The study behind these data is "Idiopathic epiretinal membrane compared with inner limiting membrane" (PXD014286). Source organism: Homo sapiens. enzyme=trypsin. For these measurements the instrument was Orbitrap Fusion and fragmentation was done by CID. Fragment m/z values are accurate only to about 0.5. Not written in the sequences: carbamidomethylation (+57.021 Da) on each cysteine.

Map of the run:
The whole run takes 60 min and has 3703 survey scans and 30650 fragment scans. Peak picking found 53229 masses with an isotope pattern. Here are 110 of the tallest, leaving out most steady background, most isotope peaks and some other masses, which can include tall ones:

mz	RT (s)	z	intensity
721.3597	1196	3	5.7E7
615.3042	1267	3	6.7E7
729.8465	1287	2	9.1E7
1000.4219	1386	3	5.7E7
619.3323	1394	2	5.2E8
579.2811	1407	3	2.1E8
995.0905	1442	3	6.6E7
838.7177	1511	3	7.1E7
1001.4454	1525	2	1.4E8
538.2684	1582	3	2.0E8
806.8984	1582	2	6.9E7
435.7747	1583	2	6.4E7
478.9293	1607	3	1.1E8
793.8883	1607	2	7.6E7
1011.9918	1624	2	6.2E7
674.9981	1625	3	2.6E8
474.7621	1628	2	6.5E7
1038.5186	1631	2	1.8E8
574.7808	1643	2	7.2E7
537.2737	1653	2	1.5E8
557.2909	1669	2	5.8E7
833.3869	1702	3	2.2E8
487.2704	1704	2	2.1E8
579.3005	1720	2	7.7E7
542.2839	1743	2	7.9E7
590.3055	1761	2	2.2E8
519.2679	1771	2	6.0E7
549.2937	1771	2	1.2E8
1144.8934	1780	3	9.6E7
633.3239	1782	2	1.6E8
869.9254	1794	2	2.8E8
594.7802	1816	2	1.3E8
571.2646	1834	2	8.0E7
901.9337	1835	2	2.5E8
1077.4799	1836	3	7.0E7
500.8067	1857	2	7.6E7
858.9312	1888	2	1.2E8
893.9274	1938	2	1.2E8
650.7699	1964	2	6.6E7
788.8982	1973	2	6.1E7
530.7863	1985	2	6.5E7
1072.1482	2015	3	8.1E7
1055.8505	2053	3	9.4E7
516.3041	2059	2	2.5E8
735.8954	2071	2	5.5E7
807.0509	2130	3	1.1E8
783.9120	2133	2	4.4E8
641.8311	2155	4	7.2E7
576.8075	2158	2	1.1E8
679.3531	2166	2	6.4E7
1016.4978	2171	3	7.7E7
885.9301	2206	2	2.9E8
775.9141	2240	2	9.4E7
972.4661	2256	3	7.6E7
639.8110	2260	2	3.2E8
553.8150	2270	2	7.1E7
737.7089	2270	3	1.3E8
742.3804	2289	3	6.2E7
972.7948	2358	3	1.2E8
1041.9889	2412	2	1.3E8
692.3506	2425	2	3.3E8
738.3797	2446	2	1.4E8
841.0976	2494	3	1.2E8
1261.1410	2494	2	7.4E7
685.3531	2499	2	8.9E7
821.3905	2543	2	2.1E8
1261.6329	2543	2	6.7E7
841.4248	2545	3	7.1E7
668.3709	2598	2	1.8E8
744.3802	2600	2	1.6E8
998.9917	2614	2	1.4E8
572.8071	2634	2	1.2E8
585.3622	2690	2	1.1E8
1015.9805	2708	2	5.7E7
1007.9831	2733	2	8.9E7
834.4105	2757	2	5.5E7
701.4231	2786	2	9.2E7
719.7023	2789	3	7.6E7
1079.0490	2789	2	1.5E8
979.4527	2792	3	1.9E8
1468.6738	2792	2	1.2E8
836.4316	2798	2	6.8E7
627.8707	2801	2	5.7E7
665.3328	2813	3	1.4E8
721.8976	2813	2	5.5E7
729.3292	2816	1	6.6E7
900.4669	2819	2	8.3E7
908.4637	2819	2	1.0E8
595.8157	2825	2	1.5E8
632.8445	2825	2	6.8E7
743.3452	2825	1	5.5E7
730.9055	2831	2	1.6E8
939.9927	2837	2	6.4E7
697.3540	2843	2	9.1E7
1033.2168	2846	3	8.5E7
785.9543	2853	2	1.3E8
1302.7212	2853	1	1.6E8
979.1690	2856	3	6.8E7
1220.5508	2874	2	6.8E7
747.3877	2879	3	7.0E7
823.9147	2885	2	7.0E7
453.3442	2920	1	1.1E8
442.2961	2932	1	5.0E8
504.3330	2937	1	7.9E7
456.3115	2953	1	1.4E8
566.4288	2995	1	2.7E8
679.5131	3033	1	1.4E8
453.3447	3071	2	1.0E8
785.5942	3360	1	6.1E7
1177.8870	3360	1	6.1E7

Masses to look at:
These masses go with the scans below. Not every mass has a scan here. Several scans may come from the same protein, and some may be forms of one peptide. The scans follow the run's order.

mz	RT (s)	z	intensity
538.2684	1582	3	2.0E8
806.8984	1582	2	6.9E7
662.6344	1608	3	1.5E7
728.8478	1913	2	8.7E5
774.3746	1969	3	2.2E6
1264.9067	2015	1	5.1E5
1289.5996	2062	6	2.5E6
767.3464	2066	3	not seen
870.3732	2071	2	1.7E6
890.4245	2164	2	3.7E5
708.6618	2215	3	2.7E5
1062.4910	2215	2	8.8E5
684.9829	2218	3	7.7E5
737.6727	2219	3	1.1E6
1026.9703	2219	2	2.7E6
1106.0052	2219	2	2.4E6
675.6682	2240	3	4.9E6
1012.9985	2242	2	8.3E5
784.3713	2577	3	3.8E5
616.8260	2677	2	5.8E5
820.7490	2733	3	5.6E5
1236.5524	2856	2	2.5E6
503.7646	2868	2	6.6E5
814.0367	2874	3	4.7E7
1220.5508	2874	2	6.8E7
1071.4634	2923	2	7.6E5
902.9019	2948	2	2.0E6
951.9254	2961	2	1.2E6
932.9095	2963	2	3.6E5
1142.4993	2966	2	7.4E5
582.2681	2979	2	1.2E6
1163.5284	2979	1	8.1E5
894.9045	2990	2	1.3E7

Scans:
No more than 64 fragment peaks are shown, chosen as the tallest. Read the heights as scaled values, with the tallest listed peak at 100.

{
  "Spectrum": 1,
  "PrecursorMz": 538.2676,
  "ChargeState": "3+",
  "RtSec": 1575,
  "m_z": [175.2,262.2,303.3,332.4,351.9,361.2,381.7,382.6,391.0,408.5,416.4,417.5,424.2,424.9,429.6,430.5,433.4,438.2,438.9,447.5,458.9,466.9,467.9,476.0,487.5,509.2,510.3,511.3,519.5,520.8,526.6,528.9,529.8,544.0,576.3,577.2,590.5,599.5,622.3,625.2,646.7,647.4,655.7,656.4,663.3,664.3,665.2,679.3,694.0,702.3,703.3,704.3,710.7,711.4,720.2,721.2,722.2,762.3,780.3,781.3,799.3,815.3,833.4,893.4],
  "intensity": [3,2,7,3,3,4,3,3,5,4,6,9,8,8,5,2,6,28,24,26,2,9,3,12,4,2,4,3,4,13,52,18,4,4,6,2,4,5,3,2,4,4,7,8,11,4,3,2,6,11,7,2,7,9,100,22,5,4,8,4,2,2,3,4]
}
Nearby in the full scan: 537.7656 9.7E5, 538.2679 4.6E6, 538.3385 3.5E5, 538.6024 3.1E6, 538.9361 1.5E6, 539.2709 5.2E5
Top hit: AHGQDLGTLGSCLQR - firm, 99%
From: Collagen alpha-3(IV) chain (COL4A3, Q01955)
Assigned peaks:
y(1): 175.2
y(2): 303.3
y(3): 416.4
y(7)^2+: 417.5
b(9)-H2O^2+: 438.2
b(9)^2+: 447.5
b(10)-H2O^2+: 466.9
b(10)^2+: 476.0
b(5): 509.2
y(4): 576.3
y(4) isotope: 577.2
b(6): 622.3
y(5): 663.3
y(5) isotope: 664.3
b(7): 679.3
y(6)-H2O: 702.3
y(6): 720.2
y(6) isotope: 721.2
b(8): 780.3
b(8) isotope: 781.3
y(7): 833.4
b(9): 893.4

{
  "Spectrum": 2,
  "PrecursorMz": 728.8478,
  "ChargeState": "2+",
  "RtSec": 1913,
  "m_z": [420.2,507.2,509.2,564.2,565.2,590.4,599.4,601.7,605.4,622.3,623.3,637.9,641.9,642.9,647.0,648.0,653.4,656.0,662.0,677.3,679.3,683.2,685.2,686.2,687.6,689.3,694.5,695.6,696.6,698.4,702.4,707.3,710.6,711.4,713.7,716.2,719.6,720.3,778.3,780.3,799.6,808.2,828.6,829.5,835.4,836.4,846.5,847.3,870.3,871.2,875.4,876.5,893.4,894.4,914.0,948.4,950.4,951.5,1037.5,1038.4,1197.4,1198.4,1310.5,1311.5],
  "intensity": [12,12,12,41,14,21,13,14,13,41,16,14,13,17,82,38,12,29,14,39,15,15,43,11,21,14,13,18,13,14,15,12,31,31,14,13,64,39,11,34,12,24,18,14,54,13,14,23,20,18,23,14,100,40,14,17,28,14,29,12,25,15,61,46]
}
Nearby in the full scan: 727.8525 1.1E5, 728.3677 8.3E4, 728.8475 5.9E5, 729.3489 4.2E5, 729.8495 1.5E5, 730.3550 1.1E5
Relative to scan 1, this peptide measures about 156.10 Da lighter. The peaks in common include scan 1's b(5), b(6), b(7), b(8) and b(9). Moved by the same mass: scan 1's y(4) to 420.2 (y(3) here), y(5) to 507.2 (y(4) here), y(6) to 564.2 (y(5) here), y(7) to 677.3 (y(6) here).
Top hit: AHGQDLGTLGSCLQ - firm, 99%
From: Collagen alpha-3(IV) chain (COL4A3, Q01955)
Assigned peaks:
y(3): 420.2
y(4): 507.2
b(5): 509.2
y(5): 564.2
y(5) isotope: 565.2
b(12)^2+: 599.4
b(6): 622.3
b(6) isotope: 623.3
y(6): 677.3
b(7): 679.3
parent-H2O^2+: 719.6
y(7): 778.3
b(8): 780.3
y(8): 835.4
y(8) isotope: 836.4
b(9)-H2O: 875.4
b(9)-H2O isotope: 876.5
b(9): 893.4
b(9) isotope: 894.4
y(9): 948.4
b(10): 950.4
b(10) isotope: 951.5
b(11): 1037.5
b(11) isotope: 1038.4
b(12): 1197.4
b(12) isotope: 1198.4
b(13): 1310.5
b(13) isotope: 1311.5

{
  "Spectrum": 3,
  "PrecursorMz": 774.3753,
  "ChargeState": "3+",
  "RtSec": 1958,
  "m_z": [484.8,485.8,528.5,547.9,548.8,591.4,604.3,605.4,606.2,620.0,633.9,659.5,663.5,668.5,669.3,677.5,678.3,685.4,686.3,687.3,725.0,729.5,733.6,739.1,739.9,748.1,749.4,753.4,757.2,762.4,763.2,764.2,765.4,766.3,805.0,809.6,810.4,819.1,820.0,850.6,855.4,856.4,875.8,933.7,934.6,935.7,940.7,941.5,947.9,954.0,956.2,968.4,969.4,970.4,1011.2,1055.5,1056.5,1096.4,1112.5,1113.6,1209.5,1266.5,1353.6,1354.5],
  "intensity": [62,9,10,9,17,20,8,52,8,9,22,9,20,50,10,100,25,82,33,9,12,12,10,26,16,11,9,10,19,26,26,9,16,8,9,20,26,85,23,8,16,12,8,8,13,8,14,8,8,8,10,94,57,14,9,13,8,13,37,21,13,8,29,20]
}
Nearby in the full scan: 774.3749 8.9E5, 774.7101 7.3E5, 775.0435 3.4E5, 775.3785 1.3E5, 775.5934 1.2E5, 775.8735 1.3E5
Top hit: GP[Oxidation]P[Oxidation]GDHGLP[Oxidation]GYLGSP[Oxidation]GIP[Oxidation]GVDGPK - speculative, 30%; or something unlisted - fair, 70%
From: Collagen alpha-3(IV) chain (COL4A3, Q01955), if the peptide is right
Assigned peaks:
y(10)^2+: 484.8
b(11)^2+: 548.8
y(13)-H2O^2+: 604.3
b(12)^2+: 605.4
b(13)^2+: 633.9
b(14)-H2O^2+: 668.5
b(14)^2+: 677.5
y(7): 685.4
y(7) isotope: 686.3
b(15)-H2O^2+: 725.0
b(16)-H2O^2+: 753.4
b(16)^2+: 762.4
b(17)^2+: 819.1
y(9): 855.4
b(18)^2+: 875.8
y(19)^2+: 933.7
y(10): 968.4
y(10) isotope: 969.4
y(11): 1055.5
y(11) isotope: 1056.5
b(11): 1096.4
y(12): 1112.5
y(12) isotope: 1113.6
b(12): 1209.5
b(13): 1266.5
b(14): 1353.6
b(14) isotope: 1354.5

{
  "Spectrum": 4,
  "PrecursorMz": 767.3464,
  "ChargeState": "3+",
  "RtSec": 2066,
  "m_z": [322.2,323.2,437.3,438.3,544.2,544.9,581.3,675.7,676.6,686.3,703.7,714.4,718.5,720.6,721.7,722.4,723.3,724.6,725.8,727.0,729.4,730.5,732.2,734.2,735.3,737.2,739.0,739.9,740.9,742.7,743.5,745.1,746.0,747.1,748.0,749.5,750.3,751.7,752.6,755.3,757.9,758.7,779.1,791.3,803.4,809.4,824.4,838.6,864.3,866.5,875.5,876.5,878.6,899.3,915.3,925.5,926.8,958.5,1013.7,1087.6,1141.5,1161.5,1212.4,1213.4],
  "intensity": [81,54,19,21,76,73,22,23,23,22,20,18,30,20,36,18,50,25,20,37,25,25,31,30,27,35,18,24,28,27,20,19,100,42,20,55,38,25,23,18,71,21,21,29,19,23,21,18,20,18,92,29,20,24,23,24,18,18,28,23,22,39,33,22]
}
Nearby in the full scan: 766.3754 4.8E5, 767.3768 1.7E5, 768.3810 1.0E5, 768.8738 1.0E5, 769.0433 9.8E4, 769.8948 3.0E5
Top hit: EGYTVCVDCQPPAM[Oxidation]NSVSLR with an M+1 precursor - speculative, 25%; or EGYTVCVDCQPP[Oxidation]AMNSVSLR with an M+1 precursor - speculative, 5%; or EGYTVCVDCQP[Oxidation]PAMNSVSLR with an M+1 precursor - speculative, 5%; or something unlisted - fair, 65%
Too few site-determining ions to place the modification firmly.
From: Somatomedin-B and thrombospondin type-1 domain-containing protein (SBSPON, Q8IVN8), if the peptide is right
Assigned peaks, assuming the first:
a(3): 322.2
y(10)^2+: 544.2
b(12)^2+: 703.7
b(13)-H2O^2+: 730.5
y(13)^2+: 746.0
b(7)-H2O: 791.3
b(7): 809.4
y(15)^2+: 875.5
y(10): 1087.6
b(10): 1212.4
b(10) isotope: 1213.4

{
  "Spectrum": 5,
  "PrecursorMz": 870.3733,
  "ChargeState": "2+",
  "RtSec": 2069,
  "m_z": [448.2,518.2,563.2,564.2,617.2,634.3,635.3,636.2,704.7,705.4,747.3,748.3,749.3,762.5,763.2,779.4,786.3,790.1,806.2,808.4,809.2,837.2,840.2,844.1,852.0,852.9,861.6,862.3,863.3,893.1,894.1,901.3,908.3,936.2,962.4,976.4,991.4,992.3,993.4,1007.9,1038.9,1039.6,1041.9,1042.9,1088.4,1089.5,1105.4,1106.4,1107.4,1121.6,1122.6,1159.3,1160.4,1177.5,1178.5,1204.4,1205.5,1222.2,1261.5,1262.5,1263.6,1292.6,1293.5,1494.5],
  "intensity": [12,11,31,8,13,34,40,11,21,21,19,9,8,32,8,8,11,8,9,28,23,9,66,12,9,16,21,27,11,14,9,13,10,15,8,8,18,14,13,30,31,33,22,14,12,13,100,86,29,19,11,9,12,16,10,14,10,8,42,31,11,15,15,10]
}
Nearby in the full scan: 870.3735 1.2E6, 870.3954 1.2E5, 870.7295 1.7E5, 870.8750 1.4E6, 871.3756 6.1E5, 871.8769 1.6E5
Top hit: SEDFGVNEDLADSDAR - firm, 99%
From: Annexin A1 (ANXA1, P04083)
Assigned peaks:
y(4): 448.2
b(5)-H2O: 518.2
y(5): 563.2
y(5) isotope: 564.2
b(6)-H2O or y(6)-NH3: 617.2
y(6): 634.3
b(6): 635.3
b(6) isotope: 636.2
y(7): 747.3
y(7) isotope: 748.3
b(7): 749.3
y(14)^2+: 762.5
parent-H2O^2+: 861.6
y(8): 862.3
y(8) isotope: 863.3
b(9)-NH3: 976.4
y(9): 991.4
y(9) isotope: 992.3
b(10)-H2O or y(10)-NH3: 1088.4
b(10)-NH3: 1089.5
y(10): 1105.4
b(11)-NH3: 1160.4
b(11): 1177.5
b(11) isotope: 1178.5
y(11): 1204.4
y(11) isotope: 1205.5
y(12): 1261.5
y(12) isotope: 1262.5
b(12): 1292.6
b(12) isotope: 1293.5
b(14): 1494.5

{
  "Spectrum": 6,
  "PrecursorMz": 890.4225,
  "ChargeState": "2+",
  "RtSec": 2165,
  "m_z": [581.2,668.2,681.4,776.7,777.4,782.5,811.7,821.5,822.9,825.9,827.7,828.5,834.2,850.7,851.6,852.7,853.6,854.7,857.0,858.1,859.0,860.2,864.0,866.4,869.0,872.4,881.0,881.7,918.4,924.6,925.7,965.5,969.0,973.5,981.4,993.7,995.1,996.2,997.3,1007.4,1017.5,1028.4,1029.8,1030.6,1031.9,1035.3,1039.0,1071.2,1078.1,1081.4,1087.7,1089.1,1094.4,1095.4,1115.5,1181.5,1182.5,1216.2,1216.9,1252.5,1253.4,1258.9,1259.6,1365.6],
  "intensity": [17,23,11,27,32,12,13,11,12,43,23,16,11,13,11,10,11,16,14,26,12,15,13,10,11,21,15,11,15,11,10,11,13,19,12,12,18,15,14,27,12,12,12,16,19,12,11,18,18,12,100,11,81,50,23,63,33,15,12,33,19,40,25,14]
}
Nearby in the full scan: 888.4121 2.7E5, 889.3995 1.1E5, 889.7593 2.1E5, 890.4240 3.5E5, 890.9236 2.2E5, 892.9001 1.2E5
Top hit: GTGQALASPGSCLEEFR - firm, 99%
From: Collagen alpha-3(IV) chain (COL4A3, Q01955)
Assigned peaks:
b(7)-H2O: 581.2
parent-H2O^2+: 881.7
y(9): 1094.4
y(9) isotope: 1095.4
y(10): 1181.5
y(10) isotope: 1182.5
y(11): 1252.5
y(11) isotope: 1253.4
y(12): 1365.6

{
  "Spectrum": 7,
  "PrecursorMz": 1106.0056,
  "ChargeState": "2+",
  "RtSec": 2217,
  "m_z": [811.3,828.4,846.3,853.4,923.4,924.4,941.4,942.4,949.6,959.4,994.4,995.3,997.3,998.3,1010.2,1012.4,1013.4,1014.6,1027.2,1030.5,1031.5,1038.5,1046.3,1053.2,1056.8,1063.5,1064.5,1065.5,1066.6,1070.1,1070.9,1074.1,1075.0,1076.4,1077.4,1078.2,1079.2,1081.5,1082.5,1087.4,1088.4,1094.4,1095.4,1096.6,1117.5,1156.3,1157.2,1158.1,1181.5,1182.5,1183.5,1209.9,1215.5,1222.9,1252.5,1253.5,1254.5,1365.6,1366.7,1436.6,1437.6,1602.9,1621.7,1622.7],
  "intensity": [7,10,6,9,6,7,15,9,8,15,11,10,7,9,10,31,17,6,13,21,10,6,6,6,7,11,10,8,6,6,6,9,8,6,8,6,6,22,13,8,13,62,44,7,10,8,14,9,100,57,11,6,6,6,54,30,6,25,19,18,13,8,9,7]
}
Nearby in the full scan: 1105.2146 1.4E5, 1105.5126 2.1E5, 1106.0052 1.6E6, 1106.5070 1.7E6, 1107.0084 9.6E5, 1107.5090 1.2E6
Relative to scan 6, this peptide measures about 431.17 Da heavier. Recurring here: that scan's y(9), y(10), y(11) and y(12).
Top hit: SAGSEGTGQALASPGSCLEEFR - good, 90%
From: Collagen alpha-3(IV) chain (COL4A3, Q01955)
Assigned peaks:
y(15)^2+: 811.3
b(10)-H2O: 828.4
b(10): 846.3
y(6): 853.4
y(7)-NH3: 923.4
b(11)-H2O: 941.4
b(11): 959.4
y(8): 997.3
b(12)-H2O: 1012.4
b(12)-H2O isotope: 1013.4
y(20)^2+: 1027.2
b(12): 1030.5
b(12) isotope: 1031.5
y(9)-H2O: 1076.4
y(9)-NH3: 1077.4
y(9)-NH3 isotope: 1078.2
y(9): 1094.4
y(9) isotope: 1095.4
b(13): 1117.5
y(10): 1181.5
y(10) isotope: 1182.5
y(11): 1252.5
y(11) isotope: 1253.5
y(12): 1365.6
y(12) isotope: 1366.7
y(13): 1436.6
y(13) isotope: 1437.6
y(15): 1621.7
y(15) isotope: 1622.7

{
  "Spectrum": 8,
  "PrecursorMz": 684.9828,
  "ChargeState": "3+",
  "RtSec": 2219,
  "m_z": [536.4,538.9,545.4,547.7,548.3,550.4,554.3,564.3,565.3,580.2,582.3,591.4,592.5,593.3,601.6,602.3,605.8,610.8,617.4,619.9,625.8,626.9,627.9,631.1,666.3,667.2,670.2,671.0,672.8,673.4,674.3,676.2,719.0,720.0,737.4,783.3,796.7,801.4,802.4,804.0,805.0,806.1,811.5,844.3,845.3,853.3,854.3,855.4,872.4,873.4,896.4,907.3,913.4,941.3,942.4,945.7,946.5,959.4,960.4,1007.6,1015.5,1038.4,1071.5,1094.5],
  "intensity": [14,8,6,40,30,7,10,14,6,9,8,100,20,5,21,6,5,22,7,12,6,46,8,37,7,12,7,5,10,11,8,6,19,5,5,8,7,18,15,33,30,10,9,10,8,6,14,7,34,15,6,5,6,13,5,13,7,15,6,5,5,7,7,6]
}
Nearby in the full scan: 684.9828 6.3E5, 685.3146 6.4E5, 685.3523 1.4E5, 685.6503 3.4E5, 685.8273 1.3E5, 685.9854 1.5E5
Against scan 7, the neutral mass is about 158.07 Da lighter. The two peak together, so the shorter may have broken off the longer in the ion source. The peaks in common include scan 7's y(6), y(9) and y(15)^2+. Moved by the same mass: that scan's b(11) to 801.4 (b(9) here), b(12) to 872.4 (b(10) here), b(13) to 959.4 (b(11) here).
Top hit: GSEGTGQALASPGSCLEEFR - good, 90%
From: Collagen alpha-3(IV) chain (COL4A3, Q01955)
Assigned peaks:
y(9)^2+: 547.7
y(4): 580.2
y(10)^2+: 591.4
y(11)^2+: 626.9
y(13)^2+: 719.0
b(9)-H2O or y(14)^2+: 783.3
b(9): 801.4
y(15)^2+: 811.5
y(6): 853.3
b(10)-H2O: 854.3
b(10): 872.4
b(10) isotope: 873.4
b(11): 959.4
b(11) isotope: 960.4
y(9): 1094.5

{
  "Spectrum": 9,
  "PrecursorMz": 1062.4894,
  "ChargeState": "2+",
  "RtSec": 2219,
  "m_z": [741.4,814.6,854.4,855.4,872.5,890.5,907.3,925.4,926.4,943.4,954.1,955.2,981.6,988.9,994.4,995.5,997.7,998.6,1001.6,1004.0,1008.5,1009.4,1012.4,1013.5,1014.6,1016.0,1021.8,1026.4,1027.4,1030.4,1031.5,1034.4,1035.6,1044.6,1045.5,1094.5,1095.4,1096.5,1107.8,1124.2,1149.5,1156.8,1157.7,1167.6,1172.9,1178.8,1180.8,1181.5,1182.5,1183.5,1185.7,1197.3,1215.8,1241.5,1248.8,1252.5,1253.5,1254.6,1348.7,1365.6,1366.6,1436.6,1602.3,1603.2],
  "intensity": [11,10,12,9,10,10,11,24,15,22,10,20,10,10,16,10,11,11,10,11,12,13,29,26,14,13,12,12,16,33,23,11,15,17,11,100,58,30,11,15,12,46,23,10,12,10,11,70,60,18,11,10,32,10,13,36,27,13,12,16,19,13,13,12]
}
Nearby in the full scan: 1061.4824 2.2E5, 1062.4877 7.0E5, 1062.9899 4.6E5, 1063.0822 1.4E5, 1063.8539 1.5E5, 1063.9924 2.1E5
Compared with scan 8, this peptide measures about 71.04 Da heavier. Shared peaks include that scan's y(9). Moved by the same mass: scan 8's b(9) to 872.5 (b(10) here), b(10) to 943.4 (b(11) here), b(11) to 1030.4 (b(12) here).
Top hit: AGSEGTGQALASPGSCLEEFR - firm, 99%
From: Collagen alpha-3(IV) chain (COL4A3, Q01955)
Assigned peaks:
b(9)-H2O: 741.4
b(10)-H2O: 854.4
b(10): 872.5
y(17)^2+: 890.5
b(11)-H2O: 925.4
b(11): 943.4
b(12)-H2O: 1012.4
b(12): 1030.4
b(12) isotope: 1031.5
y(9): 1094.5
y(9) isotope: 1095.4
y(10): 1181.5
y(10) isotope: 1182.5
y(11): 1252.5
y(12): 1365.6
y(13): 1436.6

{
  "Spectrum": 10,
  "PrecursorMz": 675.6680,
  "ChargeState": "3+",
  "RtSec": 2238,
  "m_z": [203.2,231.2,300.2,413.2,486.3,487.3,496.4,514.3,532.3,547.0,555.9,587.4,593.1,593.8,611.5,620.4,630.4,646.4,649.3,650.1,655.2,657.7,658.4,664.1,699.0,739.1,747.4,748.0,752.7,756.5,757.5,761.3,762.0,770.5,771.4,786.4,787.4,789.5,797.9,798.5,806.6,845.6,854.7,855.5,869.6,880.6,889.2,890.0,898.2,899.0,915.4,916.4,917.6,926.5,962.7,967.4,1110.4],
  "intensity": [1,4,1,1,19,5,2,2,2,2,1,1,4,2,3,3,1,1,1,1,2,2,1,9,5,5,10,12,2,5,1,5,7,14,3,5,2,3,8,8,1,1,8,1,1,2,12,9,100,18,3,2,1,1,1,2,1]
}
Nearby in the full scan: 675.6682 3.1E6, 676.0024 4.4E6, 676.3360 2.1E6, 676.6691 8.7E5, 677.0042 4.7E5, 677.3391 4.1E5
Top hit: TESLTPHCALENWPLTR - firm, 99%
From: Somatomedin-B and thrombospondin type-1 domain-containing protein (SBSPON, Q8IVN8)
Assigned peaks:
b(2): 231.2
y(4): 486.3
y(4) isotope: 487.3
b(10)-H2O^2+: 547.0
b(11)^2+: 620.4
y(11)^2+: 699.0
y(12)^2+: 747.4
b(13)-H2O^2+: 761.3
b(13)^2+: 770.5
y(6): 786.4
y(6) isotope: 787.4
y(13)^2+: 797.9
y(14)^2+: 854.7
y(15)-H2O^2+: 889.2
y(15)^2+: 898.2
y(7): 915.4
y(7) isotope: 916.4

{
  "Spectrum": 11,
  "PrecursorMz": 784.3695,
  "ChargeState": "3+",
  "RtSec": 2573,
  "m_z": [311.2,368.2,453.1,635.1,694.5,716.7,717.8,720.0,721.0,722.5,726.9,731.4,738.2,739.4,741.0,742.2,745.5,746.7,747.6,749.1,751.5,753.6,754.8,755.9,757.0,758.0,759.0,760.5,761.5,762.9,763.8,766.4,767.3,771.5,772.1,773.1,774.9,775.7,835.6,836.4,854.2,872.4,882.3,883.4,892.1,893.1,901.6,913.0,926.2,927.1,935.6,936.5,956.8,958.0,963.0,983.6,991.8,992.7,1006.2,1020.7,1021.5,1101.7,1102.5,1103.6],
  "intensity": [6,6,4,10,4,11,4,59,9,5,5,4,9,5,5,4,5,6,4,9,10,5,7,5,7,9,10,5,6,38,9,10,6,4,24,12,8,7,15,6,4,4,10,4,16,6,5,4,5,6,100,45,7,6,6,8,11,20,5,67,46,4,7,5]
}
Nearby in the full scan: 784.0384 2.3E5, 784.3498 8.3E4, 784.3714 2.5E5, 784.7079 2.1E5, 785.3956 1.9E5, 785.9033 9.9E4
Top hit: M[Oxidation]YGISLCQAILDETKGDYEK with an M+1 precursor - fair, 65%; or something unlisted - speculative, 35%
From: Annexin A1 (ANXA1, P04083), if the peptide is right
Assigned peaks:
b(2): 311.2
b(3): 368.2
y(14)^2+: 835.6
y(15)^2+: 892.1
y(16)^2+: 935.6
y(17)^2+: 991.8
y(18)^2+: 1020.7

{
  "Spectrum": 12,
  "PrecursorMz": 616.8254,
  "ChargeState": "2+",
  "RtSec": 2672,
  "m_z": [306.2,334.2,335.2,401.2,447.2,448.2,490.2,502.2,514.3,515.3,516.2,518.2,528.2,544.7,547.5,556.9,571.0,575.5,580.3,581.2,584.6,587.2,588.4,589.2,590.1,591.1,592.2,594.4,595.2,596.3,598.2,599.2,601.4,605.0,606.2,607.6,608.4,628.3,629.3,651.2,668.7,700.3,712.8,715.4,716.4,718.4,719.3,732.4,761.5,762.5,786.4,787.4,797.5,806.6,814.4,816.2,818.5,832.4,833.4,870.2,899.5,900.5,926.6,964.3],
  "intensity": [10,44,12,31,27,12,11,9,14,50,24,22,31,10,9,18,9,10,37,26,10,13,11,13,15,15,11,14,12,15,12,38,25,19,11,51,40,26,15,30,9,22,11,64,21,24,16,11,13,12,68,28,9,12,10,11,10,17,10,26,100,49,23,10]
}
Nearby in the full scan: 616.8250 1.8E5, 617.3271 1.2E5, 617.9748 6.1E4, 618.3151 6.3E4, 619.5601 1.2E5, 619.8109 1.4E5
Top hit: FWLASLNPER - firm, 99%
From: Collagen alpha-3(IV) chain (COL4A3, Q01955)
Assigned peaks:
a(2): 306.2
b(2): 334.2
y(3): 401.2
b(3): 447.2
y(4): 515.3
b(4): 518.2
b(5)-H2O: 587.2
parent-H2O^2+: 607.6
y(5): 628.3
b(6)-H2O: 700.3
y(6): 715.4
y(6) isotope: 716.4
b(6): 718.4
y(7): 786.4
y(7) isotope: 787.4
b(7)-H2O: 814.4
b(7): 832.4
b(7) isotope: 833.4
y(8): 899.5
y(8) isotope: 900.5

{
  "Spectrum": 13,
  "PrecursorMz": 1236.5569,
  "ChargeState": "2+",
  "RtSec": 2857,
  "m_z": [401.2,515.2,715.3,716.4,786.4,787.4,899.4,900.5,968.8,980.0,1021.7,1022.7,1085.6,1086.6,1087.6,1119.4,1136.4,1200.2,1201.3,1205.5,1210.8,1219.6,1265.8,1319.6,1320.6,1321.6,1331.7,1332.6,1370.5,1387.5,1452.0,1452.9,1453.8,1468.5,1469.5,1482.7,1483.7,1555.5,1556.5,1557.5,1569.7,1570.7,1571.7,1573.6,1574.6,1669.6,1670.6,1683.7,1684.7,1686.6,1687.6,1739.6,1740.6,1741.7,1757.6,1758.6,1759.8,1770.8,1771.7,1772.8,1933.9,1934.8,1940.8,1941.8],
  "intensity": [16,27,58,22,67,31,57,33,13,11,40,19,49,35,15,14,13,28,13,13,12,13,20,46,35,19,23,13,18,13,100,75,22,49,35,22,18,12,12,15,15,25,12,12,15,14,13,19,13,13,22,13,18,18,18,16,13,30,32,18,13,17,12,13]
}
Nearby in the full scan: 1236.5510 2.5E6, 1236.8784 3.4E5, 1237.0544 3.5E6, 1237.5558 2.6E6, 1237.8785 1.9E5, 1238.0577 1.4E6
Against scan 12, the neutral mass is about 1239.46 Da heavier. Recurring here: that scan's y(3), y(4), y(6), y(7) and y(8). Moved by the same mass: that scan's b(2) to 1573.6 (b(12) here), b(3) to 1686.6 (b(13) here), b(4) to 1757.6 (b(14) here).
Top hit: TCNYYSNSYSFWLASLNPER - firm, 99%
From: Collagen alpha-3(IV) chain (COL4A3, Q01955)
Assigned peaks:
y(3): 401.2
y(4): 515.2
y(6): 715.3
y(6) isotope: 716.4
y(7): 786.4
y(7) isotope: 787.4
y(8): 899.4
y(8) isotope: 900.5
y(9): 1085.6
y(9) isotope: 1086.6
b(9)-NH3: 1136.4
y(11): 1319.6
y(11) isotope: 1320.6
b(11)-NH3: 1370.5
b(11): 1387.5
y(12): 1482.7
y(12) isotope: 1483.7
b(12)-H2O: 1555.5
b(12)-H2O isotope: 1556.5
y(13): 1569.7
b(12): 1573.6
b(13)-NH3: 1669.6
b(13)-NH3 isotope: 1670.6
y(14): 1683.7
y(14) isotope: 1684.7
b(13): 1686.6
b(14)-H2O: 1739.6
b(14)-NH3: 1740.6
b(14)-NH3 isotope: 1741.7
b(14): 1757.6
b(14) isotope: 1758.6
y(15): 1770.8
y(15) isotope: 1771.7
y(16): 1933.9
y(16) isotope: 1934.8
b(16)-NH3: 1940.8
b(16)-NH3 isotope: 1941.8

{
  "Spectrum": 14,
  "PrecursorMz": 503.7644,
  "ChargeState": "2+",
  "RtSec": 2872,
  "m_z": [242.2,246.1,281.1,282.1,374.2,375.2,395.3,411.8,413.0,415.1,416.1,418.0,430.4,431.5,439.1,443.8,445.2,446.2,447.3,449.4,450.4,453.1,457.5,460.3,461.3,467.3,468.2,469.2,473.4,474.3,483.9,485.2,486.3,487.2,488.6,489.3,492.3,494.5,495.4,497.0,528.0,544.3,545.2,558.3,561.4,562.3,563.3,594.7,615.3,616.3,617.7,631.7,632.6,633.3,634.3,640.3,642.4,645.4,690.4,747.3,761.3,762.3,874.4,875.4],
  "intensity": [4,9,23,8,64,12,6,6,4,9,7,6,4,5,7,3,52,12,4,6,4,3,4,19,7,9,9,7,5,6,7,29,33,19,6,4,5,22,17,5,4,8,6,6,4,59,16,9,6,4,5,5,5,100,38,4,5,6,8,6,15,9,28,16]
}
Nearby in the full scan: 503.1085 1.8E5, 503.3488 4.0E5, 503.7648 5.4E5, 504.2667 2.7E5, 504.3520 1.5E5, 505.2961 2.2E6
Top hit: VDFSLAGALN - firm, 99%
From: Glial fibrillary acidic protein (GFAP, P14136)
Assigned peaks:
y(2): 246.1
y(4): 374.2
y(4) isotope: 375.2
y(5): 445.2
y(5) isotope: 446.2
parent-H2O^2+: 494.5
b(5)-H2O: 544.3
y(6): 558.3
b(5): 562.3
b(5) isotope: 563.3
b(6)-H2O: 615.3
b(6): 633.3
b(6) isotope: 634.3
y(7): 645.4
b(7): 690.4
b(8): 761.3
b(8) isotope: 762.3
b(9): 874.4
b(9) isotope: 875.4

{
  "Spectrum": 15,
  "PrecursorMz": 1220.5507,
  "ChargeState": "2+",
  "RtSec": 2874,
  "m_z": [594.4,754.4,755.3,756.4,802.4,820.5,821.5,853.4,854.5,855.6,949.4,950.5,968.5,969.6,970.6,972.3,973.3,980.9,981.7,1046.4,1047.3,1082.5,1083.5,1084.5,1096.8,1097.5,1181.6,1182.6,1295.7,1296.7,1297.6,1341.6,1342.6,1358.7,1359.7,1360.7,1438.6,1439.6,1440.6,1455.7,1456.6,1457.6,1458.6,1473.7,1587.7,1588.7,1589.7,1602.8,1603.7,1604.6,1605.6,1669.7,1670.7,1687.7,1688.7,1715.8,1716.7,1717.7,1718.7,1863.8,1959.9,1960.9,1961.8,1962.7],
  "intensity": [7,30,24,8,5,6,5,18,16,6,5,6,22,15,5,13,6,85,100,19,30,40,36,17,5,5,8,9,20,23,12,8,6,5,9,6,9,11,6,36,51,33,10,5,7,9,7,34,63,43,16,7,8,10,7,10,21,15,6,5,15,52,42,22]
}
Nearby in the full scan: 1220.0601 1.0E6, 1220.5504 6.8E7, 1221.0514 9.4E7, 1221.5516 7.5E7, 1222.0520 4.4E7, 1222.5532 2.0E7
Top hit: FTTMPFLFCNVNDVCNFASR - firm, 99%
From: Collagen alpha-3(IV) chain (COL4A3, Q01955)
Assigned peaks:
y(5): 594.4
y(6): 754.4
b(7)-H2O: 820.5
y(7): 853.4
y(8)-H2O: 950.5
y(8): 968.5
y(8) isotope: 969.6
y(16)^2+: 980.9
y(9): 1082.5
y(18)^2+: 1096.8
y(10): 1181.6
y(11): 1295.7
b(11)-NH3: 1341.6
b(11)-NH3 isotope: 1342.6
b(11): 1358.7
y(12)-NH3: 1438.6
y(12): 1455.7
b(13): 1587.7
y(13): 1602.8
b(14)-NH3: 1669.7
b(14)-NH3 isotope: 1670.7
y(14): 1715.8
y(16): 1959.9
b(16): 1960.9
b(16) isotope: 1961.8

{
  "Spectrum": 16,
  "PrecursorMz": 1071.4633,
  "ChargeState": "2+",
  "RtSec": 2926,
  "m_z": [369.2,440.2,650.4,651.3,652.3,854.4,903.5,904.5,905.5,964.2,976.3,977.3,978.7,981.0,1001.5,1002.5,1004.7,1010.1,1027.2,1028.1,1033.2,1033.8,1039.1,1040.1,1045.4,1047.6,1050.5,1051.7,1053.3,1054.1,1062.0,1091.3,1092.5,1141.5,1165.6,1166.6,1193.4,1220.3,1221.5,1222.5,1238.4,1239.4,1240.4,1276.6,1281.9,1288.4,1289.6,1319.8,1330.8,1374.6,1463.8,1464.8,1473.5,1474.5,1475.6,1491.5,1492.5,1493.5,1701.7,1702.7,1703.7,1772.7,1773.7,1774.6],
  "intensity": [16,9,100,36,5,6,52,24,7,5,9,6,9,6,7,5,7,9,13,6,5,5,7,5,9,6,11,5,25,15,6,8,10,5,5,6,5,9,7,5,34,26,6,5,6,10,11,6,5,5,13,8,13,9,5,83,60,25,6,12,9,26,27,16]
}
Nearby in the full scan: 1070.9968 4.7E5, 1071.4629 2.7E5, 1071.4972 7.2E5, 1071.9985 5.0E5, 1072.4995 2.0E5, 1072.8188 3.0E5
Top hit: FTTM[Oxidation]PFLFCNVNDVCNF - speculative, 25%; or FTTMP[Oxidation]FLFCNVNDVCNF - speculative, 15%; or something unlisted - tentative, 60%
Too few site-determining ions to place the modification firmly.
From: Collagen alpha-3(IV) chain (COL4A3, Q01955), if the peptide is right
Assigned peaks, assuming the first:
y(3): 440.2
b(7): 854.4
b(8): 1001.5
b(8) isotope: 1002.5
y(9): 1141.5
y(10): 1288.4
b(11): 1374.6
b(14): 1702.7
b(14) isotope: 1703.7

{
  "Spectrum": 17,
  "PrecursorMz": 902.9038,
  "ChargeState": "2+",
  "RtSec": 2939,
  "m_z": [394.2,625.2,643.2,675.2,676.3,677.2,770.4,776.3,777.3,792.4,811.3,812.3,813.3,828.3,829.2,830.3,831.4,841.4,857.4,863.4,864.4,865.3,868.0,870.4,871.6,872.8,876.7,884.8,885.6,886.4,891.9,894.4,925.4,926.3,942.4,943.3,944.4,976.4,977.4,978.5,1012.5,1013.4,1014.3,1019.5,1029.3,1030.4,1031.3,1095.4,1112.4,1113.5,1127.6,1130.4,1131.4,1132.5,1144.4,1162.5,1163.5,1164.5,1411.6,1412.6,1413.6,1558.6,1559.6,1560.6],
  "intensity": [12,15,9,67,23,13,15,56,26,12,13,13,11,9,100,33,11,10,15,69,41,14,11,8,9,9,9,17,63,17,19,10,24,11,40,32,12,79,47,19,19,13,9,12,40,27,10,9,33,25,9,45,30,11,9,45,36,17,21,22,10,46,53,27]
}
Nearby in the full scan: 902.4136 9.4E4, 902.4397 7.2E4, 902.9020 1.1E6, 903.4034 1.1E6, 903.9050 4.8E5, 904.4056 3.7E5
Top hit: NDYSYWLSTPALM[Oxidation]PM - good, 95%
From: Collagen alpha-3(IV) chain (COL4A3, Q01955)
Assigned peaks:
y(3): 394.2
b(5)-H2O: 625.2
b(5): 643.2
y(6): 675.2
y(6) isotope: 676.3
y(7): 776.3
y(7) isotope: 777.3
b(6)-H2O: 811.3
b(6): 829.2
b(6) isotope: 830.3
y(8): 863.4
y(8) isotope: 864.4
b(7)-NH3: 925.4
b(7)-NH3 isotope: 926.3
b(7): 942.4
y(9): 976.4
y(9) isotope: 977.4
b(8): 1029.3
b(8) isotope: 1030.4
b(9)-H2O: 1112.4
b(9)-H2O isotope: 1113.5
b(9): 1130.4
b(9) isotope: 1131.4
y(10): 1162.5
y(10) isotope: 1163.5
b(12): 1411.6
y(12): 1412.6
y(12) isotope: 1413.6
b(13): 1558.6
b(13) isotope: 1559.6

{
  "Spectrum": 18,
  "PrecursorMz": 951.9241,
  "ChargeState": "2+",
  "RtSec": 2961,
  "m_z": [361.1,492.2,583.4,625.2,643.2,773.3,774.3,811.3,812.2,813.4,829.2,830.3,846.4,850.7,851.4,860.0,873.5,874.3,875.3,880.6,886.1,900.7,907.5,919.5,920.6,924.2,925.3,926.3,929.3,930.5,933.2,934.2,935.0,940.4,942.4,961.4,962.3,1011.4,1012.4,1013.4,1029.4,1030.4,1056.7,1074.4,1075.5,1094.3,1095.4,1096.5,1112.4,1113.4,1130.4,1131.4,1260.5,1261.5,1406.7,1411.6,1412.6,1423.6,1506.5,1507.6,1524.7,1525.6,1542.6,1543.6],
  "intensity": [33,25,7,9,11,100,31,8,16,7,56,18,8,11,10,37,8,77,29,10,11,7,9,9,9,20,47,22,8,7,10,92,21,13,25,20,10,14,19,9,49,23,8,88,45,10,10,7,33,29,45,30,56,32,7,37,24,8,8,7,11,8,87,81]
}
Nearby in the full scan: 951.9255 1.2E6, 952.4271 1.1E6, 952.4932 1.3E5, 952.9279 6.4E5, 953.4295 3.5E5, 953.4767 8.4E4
Against scan 17, the neutral mass is about 98.04 Da heavier. Shared peaks include scan 17's b(5), b(6), b(7), b(8), b(9) and b(12). Shifted by that mass: scan 17's y(3) to 492.2 (y(4) here), y(6) to 773.3 (y(7) here), y(7) to 874.3 (y(8) here), y(8) to 961.4 (y(9) here), y(9) to 1074.4 (y(10) here).
Top hit: NDYSYWLSTPALMPMN - firm, 99%
From: Collagen alpha-3(IV) chain (COL4A3, Q01955)
Assigned peaks:
y(3): 361.1
y(4): 492.2
b(5)-H2O: 625.2
b(5): 643.2
y(7): 773.3
y(7) isotope: 774.3
b(6)-H2O: 811.3
b(6)-NH3: 812.2
b(6): 829.2
b(6) isotope: 830.3
y(8): 874.3
y(8) isotope: 875.3
b(7)-H2O: 924.2
b(7)-NH3: 925.3
b(7)-NH3 isotope: 926.3
b(7): 942.4
y(9): 961.4
y(9) isotope: 962.3
b(8)-H2O: 1011.4
b(8)-NH3: 1012.4
b(8)-NH3 isotope: 1013.4
b(8): 1029.4
b(8) isotope: 1030.4
y(10): 1074.4
y(10) isotope: 1075.5
b(9)-H2O: 1112.4
b(9): 1130.4
b(9) isotope: 1131.4
y(11): 1260.5
y(11) isotope: 1261.5
y(12)-NH3: 1406.7
b(12): 1411.6
b(12) isotope: 1412.6
y(12): 1423.6
b(13): 1542.6
b(13) isotope: 1543.6

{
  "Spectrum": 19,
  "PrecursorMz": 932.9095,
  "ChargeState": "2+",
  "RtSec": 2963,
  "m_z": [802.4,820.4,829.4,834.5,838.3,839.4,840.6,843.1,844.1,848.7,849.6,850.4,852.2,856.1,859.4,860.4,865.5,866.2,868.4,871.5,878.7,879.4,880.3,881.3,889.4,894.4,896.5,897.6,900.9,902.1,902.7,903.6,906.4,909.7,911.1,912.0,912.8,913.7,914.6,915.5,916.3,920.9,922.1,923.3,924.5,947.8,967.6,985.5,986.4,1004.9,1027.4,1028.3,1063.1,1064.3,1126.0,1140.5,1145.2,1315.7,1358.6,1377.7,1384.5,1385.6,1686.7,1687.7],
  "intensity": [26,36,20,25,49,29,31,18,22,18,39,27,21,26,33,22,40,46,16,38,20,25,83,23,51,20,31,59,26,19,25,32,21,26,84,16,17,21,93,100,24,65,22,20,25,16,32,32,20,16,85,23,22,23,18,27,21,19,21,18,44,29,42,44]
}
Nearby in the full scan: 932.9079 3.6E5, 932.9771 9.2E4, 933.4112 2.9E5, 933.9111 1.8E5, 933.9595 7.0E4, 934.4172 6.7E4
Against scan 15, this peptide measures about 575.28 Da lighter. The peaks in common include scan 15's b(11). Moved by the same mass: scan 15's y(12) to 880.3 (y(7) here), y(13) to 1027.4 (y(8) here), y(14) to 1140.5 (y(9) here), y(16) to 1384.5 (y(11) here).
Top hit: FTTMPFLFCNVNDVC - firm, 99%
From: Collagen alpha-3(IV) chain (COL4A3, Q01955)
Assigned peaks:
b(7): 838.3
b(7) isotope: 839.4
y(7): 880.3
y(7) isotope: 881.3
b(8): 985.5
b(8) isotope: 986.4
y(8): 1027.4
y(8) isotope: 1028.3
y(9): 1140.5
b(11): 1358.6
y(11): 1384.5
y(11) isotope: 1385.6
b(14): 1686.7
b(14) isotope: 1687.7

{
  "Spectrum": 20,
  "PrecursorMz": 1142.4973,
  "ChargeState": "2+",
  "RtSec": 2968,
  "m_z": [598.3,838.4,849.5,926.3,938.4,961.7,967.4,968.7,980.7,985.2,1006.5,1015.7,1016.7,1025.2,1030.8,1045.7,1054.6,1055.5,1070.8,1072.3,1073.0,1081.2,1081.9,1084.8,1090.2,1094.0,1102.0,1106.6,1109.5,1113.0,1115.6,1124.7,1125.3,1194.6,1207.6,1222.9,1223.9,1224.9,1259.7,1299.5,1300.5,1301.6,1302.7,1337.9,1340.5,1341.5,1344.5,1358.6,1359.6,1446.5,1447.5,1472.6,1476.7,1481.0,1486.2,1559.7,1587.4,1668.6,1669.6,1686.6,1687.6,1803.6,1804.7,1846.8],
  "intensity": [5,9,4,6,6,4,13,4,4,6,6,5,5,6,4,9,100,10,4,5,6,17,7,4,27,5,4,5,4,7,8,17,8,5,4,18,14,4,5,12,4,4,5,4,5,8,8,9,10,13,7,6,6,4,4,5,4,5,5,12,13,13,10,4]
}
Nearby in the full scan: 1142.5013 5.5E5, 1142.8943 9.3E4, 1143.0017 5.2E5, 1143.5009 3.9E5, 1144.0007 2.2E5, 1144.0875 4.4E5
Compared with scan 15, this peptide measures about 156.11 Da lighter. Recurring here: scan 15's b(11). Moved by the same mass: that scan's y(6) to 598.3 (y(5) here), y(9) to 926.3 (y(8) here), y(12) to 1299.5 (y(11) here), y(13) to 1446.5 (y(12) here), y(16) to 1803.6 (y(15) here).
Top hit: FTTMPFLFCNVNDVCNFAS - firm, 99%
From: Collagen alpha-3(IV) chain (COL4A3, Q01955)
Assigned peaks:
y(5): 598.3
b(7): 838.4
y(8): 926.3
b(8)-H2O: 967.4
b(17)^2+: 1054.6
y(11): 1299.5
y(11) isotope: 1300.5
b(11)-H2O: 1340.5
b(11): 1358.6
y(12): 1446.5
y(12) isotope: 1447.5
b(12): 1472.6
b(14)-H2O: 1668.6
b(14): 1686.6
b(14) isotope: 1687.6
y(15): 1803.6
y(15) isotope: 1804.7
b(15): 1846.8

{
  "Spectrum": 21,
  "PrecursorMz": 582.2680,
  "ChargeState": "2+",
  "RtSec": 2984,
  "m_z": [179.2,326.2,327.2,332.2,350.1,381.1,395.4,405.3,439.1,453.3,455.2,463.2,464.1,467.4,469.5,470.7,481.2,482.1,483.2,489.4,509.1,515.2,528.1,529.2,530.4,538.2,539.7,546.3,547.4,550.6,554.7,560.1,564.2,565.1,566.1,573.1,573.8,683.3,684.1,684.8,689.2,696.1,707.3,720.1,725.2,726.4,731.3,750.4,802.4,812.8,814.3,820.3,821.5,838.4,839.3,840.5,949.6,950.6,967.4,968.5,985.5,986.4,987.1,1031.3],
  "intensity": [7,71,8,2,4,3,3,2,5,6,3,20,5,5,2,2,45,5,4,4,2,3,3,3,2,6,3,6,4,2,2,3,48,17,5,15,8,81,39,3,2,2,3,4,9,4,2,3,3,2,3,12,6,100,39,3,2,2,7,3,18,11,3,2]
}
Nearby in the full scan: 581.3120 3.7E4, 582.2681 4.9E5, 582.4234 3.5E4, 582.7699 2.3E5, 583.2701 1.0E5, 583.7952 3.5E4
Relative to scan 19, the neutral mass is about 701.28 Da lighter. Recurring here: that scan's b(7) and b(8). Shifted by that mass: that scan's y(7) to 179.2 (y(1) here), y(8) to 326.2 (y(2) here), y(9) to 439.1 (y(3) here), y(11) to 683.3 (y(5) here).
Top hit: FTTMPFLFC - firm, 99%
From: Collagen alpha-3(IV) chain (COL4A3, Q01955)
Assigned peaks:
y(1): 179.2
y(2): 326.2
b(3)-H2O: 332.2
b(3): 350.1
y(3): 439.1
b(4)-H2O: 463.2
b(4)-H2O isotope: 464.1
b(4): 481.2
b(4) isotope: 482.1
b(5)-H2O: 560.1
parent-H2O^2+: 573.1
y(5): 683.3
y(5) isotope: 684.1
b(6)-H2O: 707.3
b(6): 725.2
y(6): 814.3
b(7)-H2O: 820.3
b(7)-H2O isotope: 821.5
b(7): 838.4
b(7) isotope: 839.3
b(8)-H2O: 967.4
b(8)-H2O isotope: 968.5
b(8): 985.5
b(8) isotope: 986.4

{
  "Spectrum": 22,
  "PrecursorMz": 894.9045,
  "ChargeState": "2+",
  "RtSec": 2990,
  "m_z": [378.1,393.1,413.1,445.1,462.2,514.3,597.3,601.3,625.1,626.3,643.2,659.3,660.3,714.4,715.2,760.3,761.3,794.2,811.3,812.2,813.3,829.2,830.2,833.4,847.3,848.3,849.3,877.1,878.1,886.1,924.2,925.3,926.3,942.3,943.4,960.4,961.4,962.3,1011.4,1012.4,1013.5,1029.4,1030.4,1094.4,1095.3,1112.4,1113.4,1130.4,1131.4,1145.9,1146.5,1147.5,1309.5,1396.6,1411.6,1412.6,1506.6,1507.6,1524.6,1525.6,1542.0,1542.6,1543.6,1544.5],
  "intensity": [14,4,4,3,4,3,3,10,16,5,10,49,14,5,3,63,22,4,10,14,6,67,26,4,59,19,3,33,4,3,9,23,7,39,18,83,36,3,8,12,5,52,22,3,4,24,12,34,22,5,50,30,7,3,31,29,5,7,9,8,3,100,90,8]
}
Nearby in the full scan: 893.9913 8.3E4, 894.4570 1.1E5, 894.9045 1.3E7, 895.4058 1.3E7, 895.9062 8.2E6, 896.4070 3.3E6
Against scan 17, this peptide measures about 16.00 Da lighter. Recurring here: that scan's b(5), b(6), b(7), b(8), b(9) and b(12). Moved by the same mass: that scan's b(13) to 1542.6, y(3) to 378.1, y(6) to 659.3, y(7) to 760.3, y(8) to 847.3.
Top hit: NDYSYWLSTPALMPM - firm, 99%
From: Collagen alpha-3(IV) chain (COL4A3, Q01955)
Assigned peaks:
y(3): 378.1
b(3): 393.1
b(4)-H2O: 462.2
b(5)-H2O: 625.1
b(5): 643.2
y(6): 659.3
y(6) isotope: 660.3
y(7): 760.3
y(7) isotope: 761.3
b(6)-H2O: 811.3
b(6)-NH3: 812.2
b(6)-NH3 isotope: 813.3
b(6): 829.2
b(6) isotope: 830.2
y(8): 847.3
y(8) isotope: 848.3
parent-H2O^2+: 886.1
b(7)-H2O: 924.2
b(7)-NH3: 925.3
b(7)-NH3 isotope: 926.3
b(7): 942.3
b(7) isotope: 943.4
y(9): 960.4
y(9) isotope: 961.4
b(8)-H2O: 1011.4
b(8)-NH3: 1012.4
b(8)-NH3 isotope: 1013.5
b(8): 1029.4
b(8) isotope: 1030.4
b(9)-H2O: 1112.4
b(9): 1130.4
b(9) isotope: 1131.4
y(10): 1146.5
y(10) isotope: 1147.5
y(11): 1309.5
y(12): 1396.6
b(12): 1411.6
b(12) isotope: 1412.6
b(13)-H2O: 1524.6
b(13): 1542.6
b(13) isotope: 1543.6

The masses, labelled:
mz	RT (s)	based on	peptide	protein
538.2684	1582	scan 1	AHGQDLGTLGSCLQR	COL4A3
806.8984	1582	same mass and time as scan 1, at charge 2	AHGQDLGTLGSCLQR	COL4A3
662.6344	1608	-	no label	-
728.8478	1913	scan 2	AHGQDLGTLGSCLQ	COL4A3
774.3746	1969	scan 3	GP[Oxidation]P[Oxidation]GDHGLP[Oxidation]GYLGSP[Oxidation]GIP[Oxidation]GVDGPK (only a guess)	COL4A3, if the peptide is right
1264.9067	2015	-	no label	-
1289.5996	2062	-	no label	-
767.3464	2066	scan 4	EGYTVCVDCQPPAM[Oxidation]NSVSLR with an M+1 precursor (only a guess)	SBSPON, if the peptide is right
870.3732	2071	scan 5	SEDFGVNEDLADSDAR	ANXA1
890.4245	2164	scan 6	GTGQALASPGSCLEEFR	COL4A3
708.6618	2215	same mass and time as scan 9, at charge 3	AGSEGTGQALASPGSCLEEFR	COL4A3
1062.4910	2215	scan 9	AGSEGTGQALASPGSCLEEFR	COL4A3
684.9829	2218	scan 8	GSEGTGQALASPGSCLEEFR	COL4A3
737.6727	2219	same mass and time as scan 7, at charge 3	SAGSEGTGQALASPGSCLEEFR	COL4A3
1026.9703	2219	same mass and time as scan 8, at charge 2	GSEGTGQALASPGSCLEEFR	COL4A3
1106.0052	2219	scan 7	SAGSEGTGQALASPGSCLEEFR	COL4A3
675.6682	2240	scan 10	TESLTPHCALENWPLTR	SBSPON
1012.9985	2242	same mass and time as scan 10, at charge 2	TESLTPHCALENWPLTR	SBSPON
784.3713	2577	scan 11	M[Oxidation]YGISLCQAILDETKGDYEK with an M+1 precursor (uncertain)	ANXA1, if the peptide is right
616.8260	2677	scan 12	FWLASLNPER	COL4A3
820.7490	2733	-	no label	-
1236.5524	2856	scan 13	TCNYYSNSYSFWLASLNPER	COL4A3
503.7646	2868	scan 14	VDFSLAGALN	GFAP
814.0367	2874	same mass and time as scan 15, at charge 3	FTTMPFLFCNVNDVCNFASR	COL4A3
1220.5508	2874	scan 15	FTTMPFLFCNVNDVCNFASR	COL4A3
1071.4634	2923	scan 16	FTTM[Oxidation]PFLFCNVNDVCNF (only a guess)	COL4A3, if the peptide is right
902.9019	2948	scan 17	NDYSYWLSTPALM[Oxidation]PM	COL4A3
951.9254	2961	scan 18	NDYSYWLSTPALMPMN	COL4A3
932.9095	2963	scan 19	FTTMPFLFCNVNDVC	COL4A3
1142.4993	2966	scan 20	FTTMPFLFCNVNDVCNFAS	COL4A3
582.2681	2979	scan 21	FTTMPFLFC	COL4A3
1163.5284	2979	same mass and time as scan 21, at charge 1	FTTMPFLFC	COL4A3
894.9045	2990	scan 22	NDYSYWLSTPALMPM	COL4A3

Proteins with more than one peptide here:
- Scans 1, 2, 6, 7, 8, 9, 12, 13, 15, 17, 18, 19, 20, 21 and 22: 14 peptides of Collagen alpha-3(IV) chain (COL4A3, Q01955). These scans cover residues 1482-1532, 1588-1609 and 1621-1640 of its 1670 residues. Scans 3 and 16 may belong here too.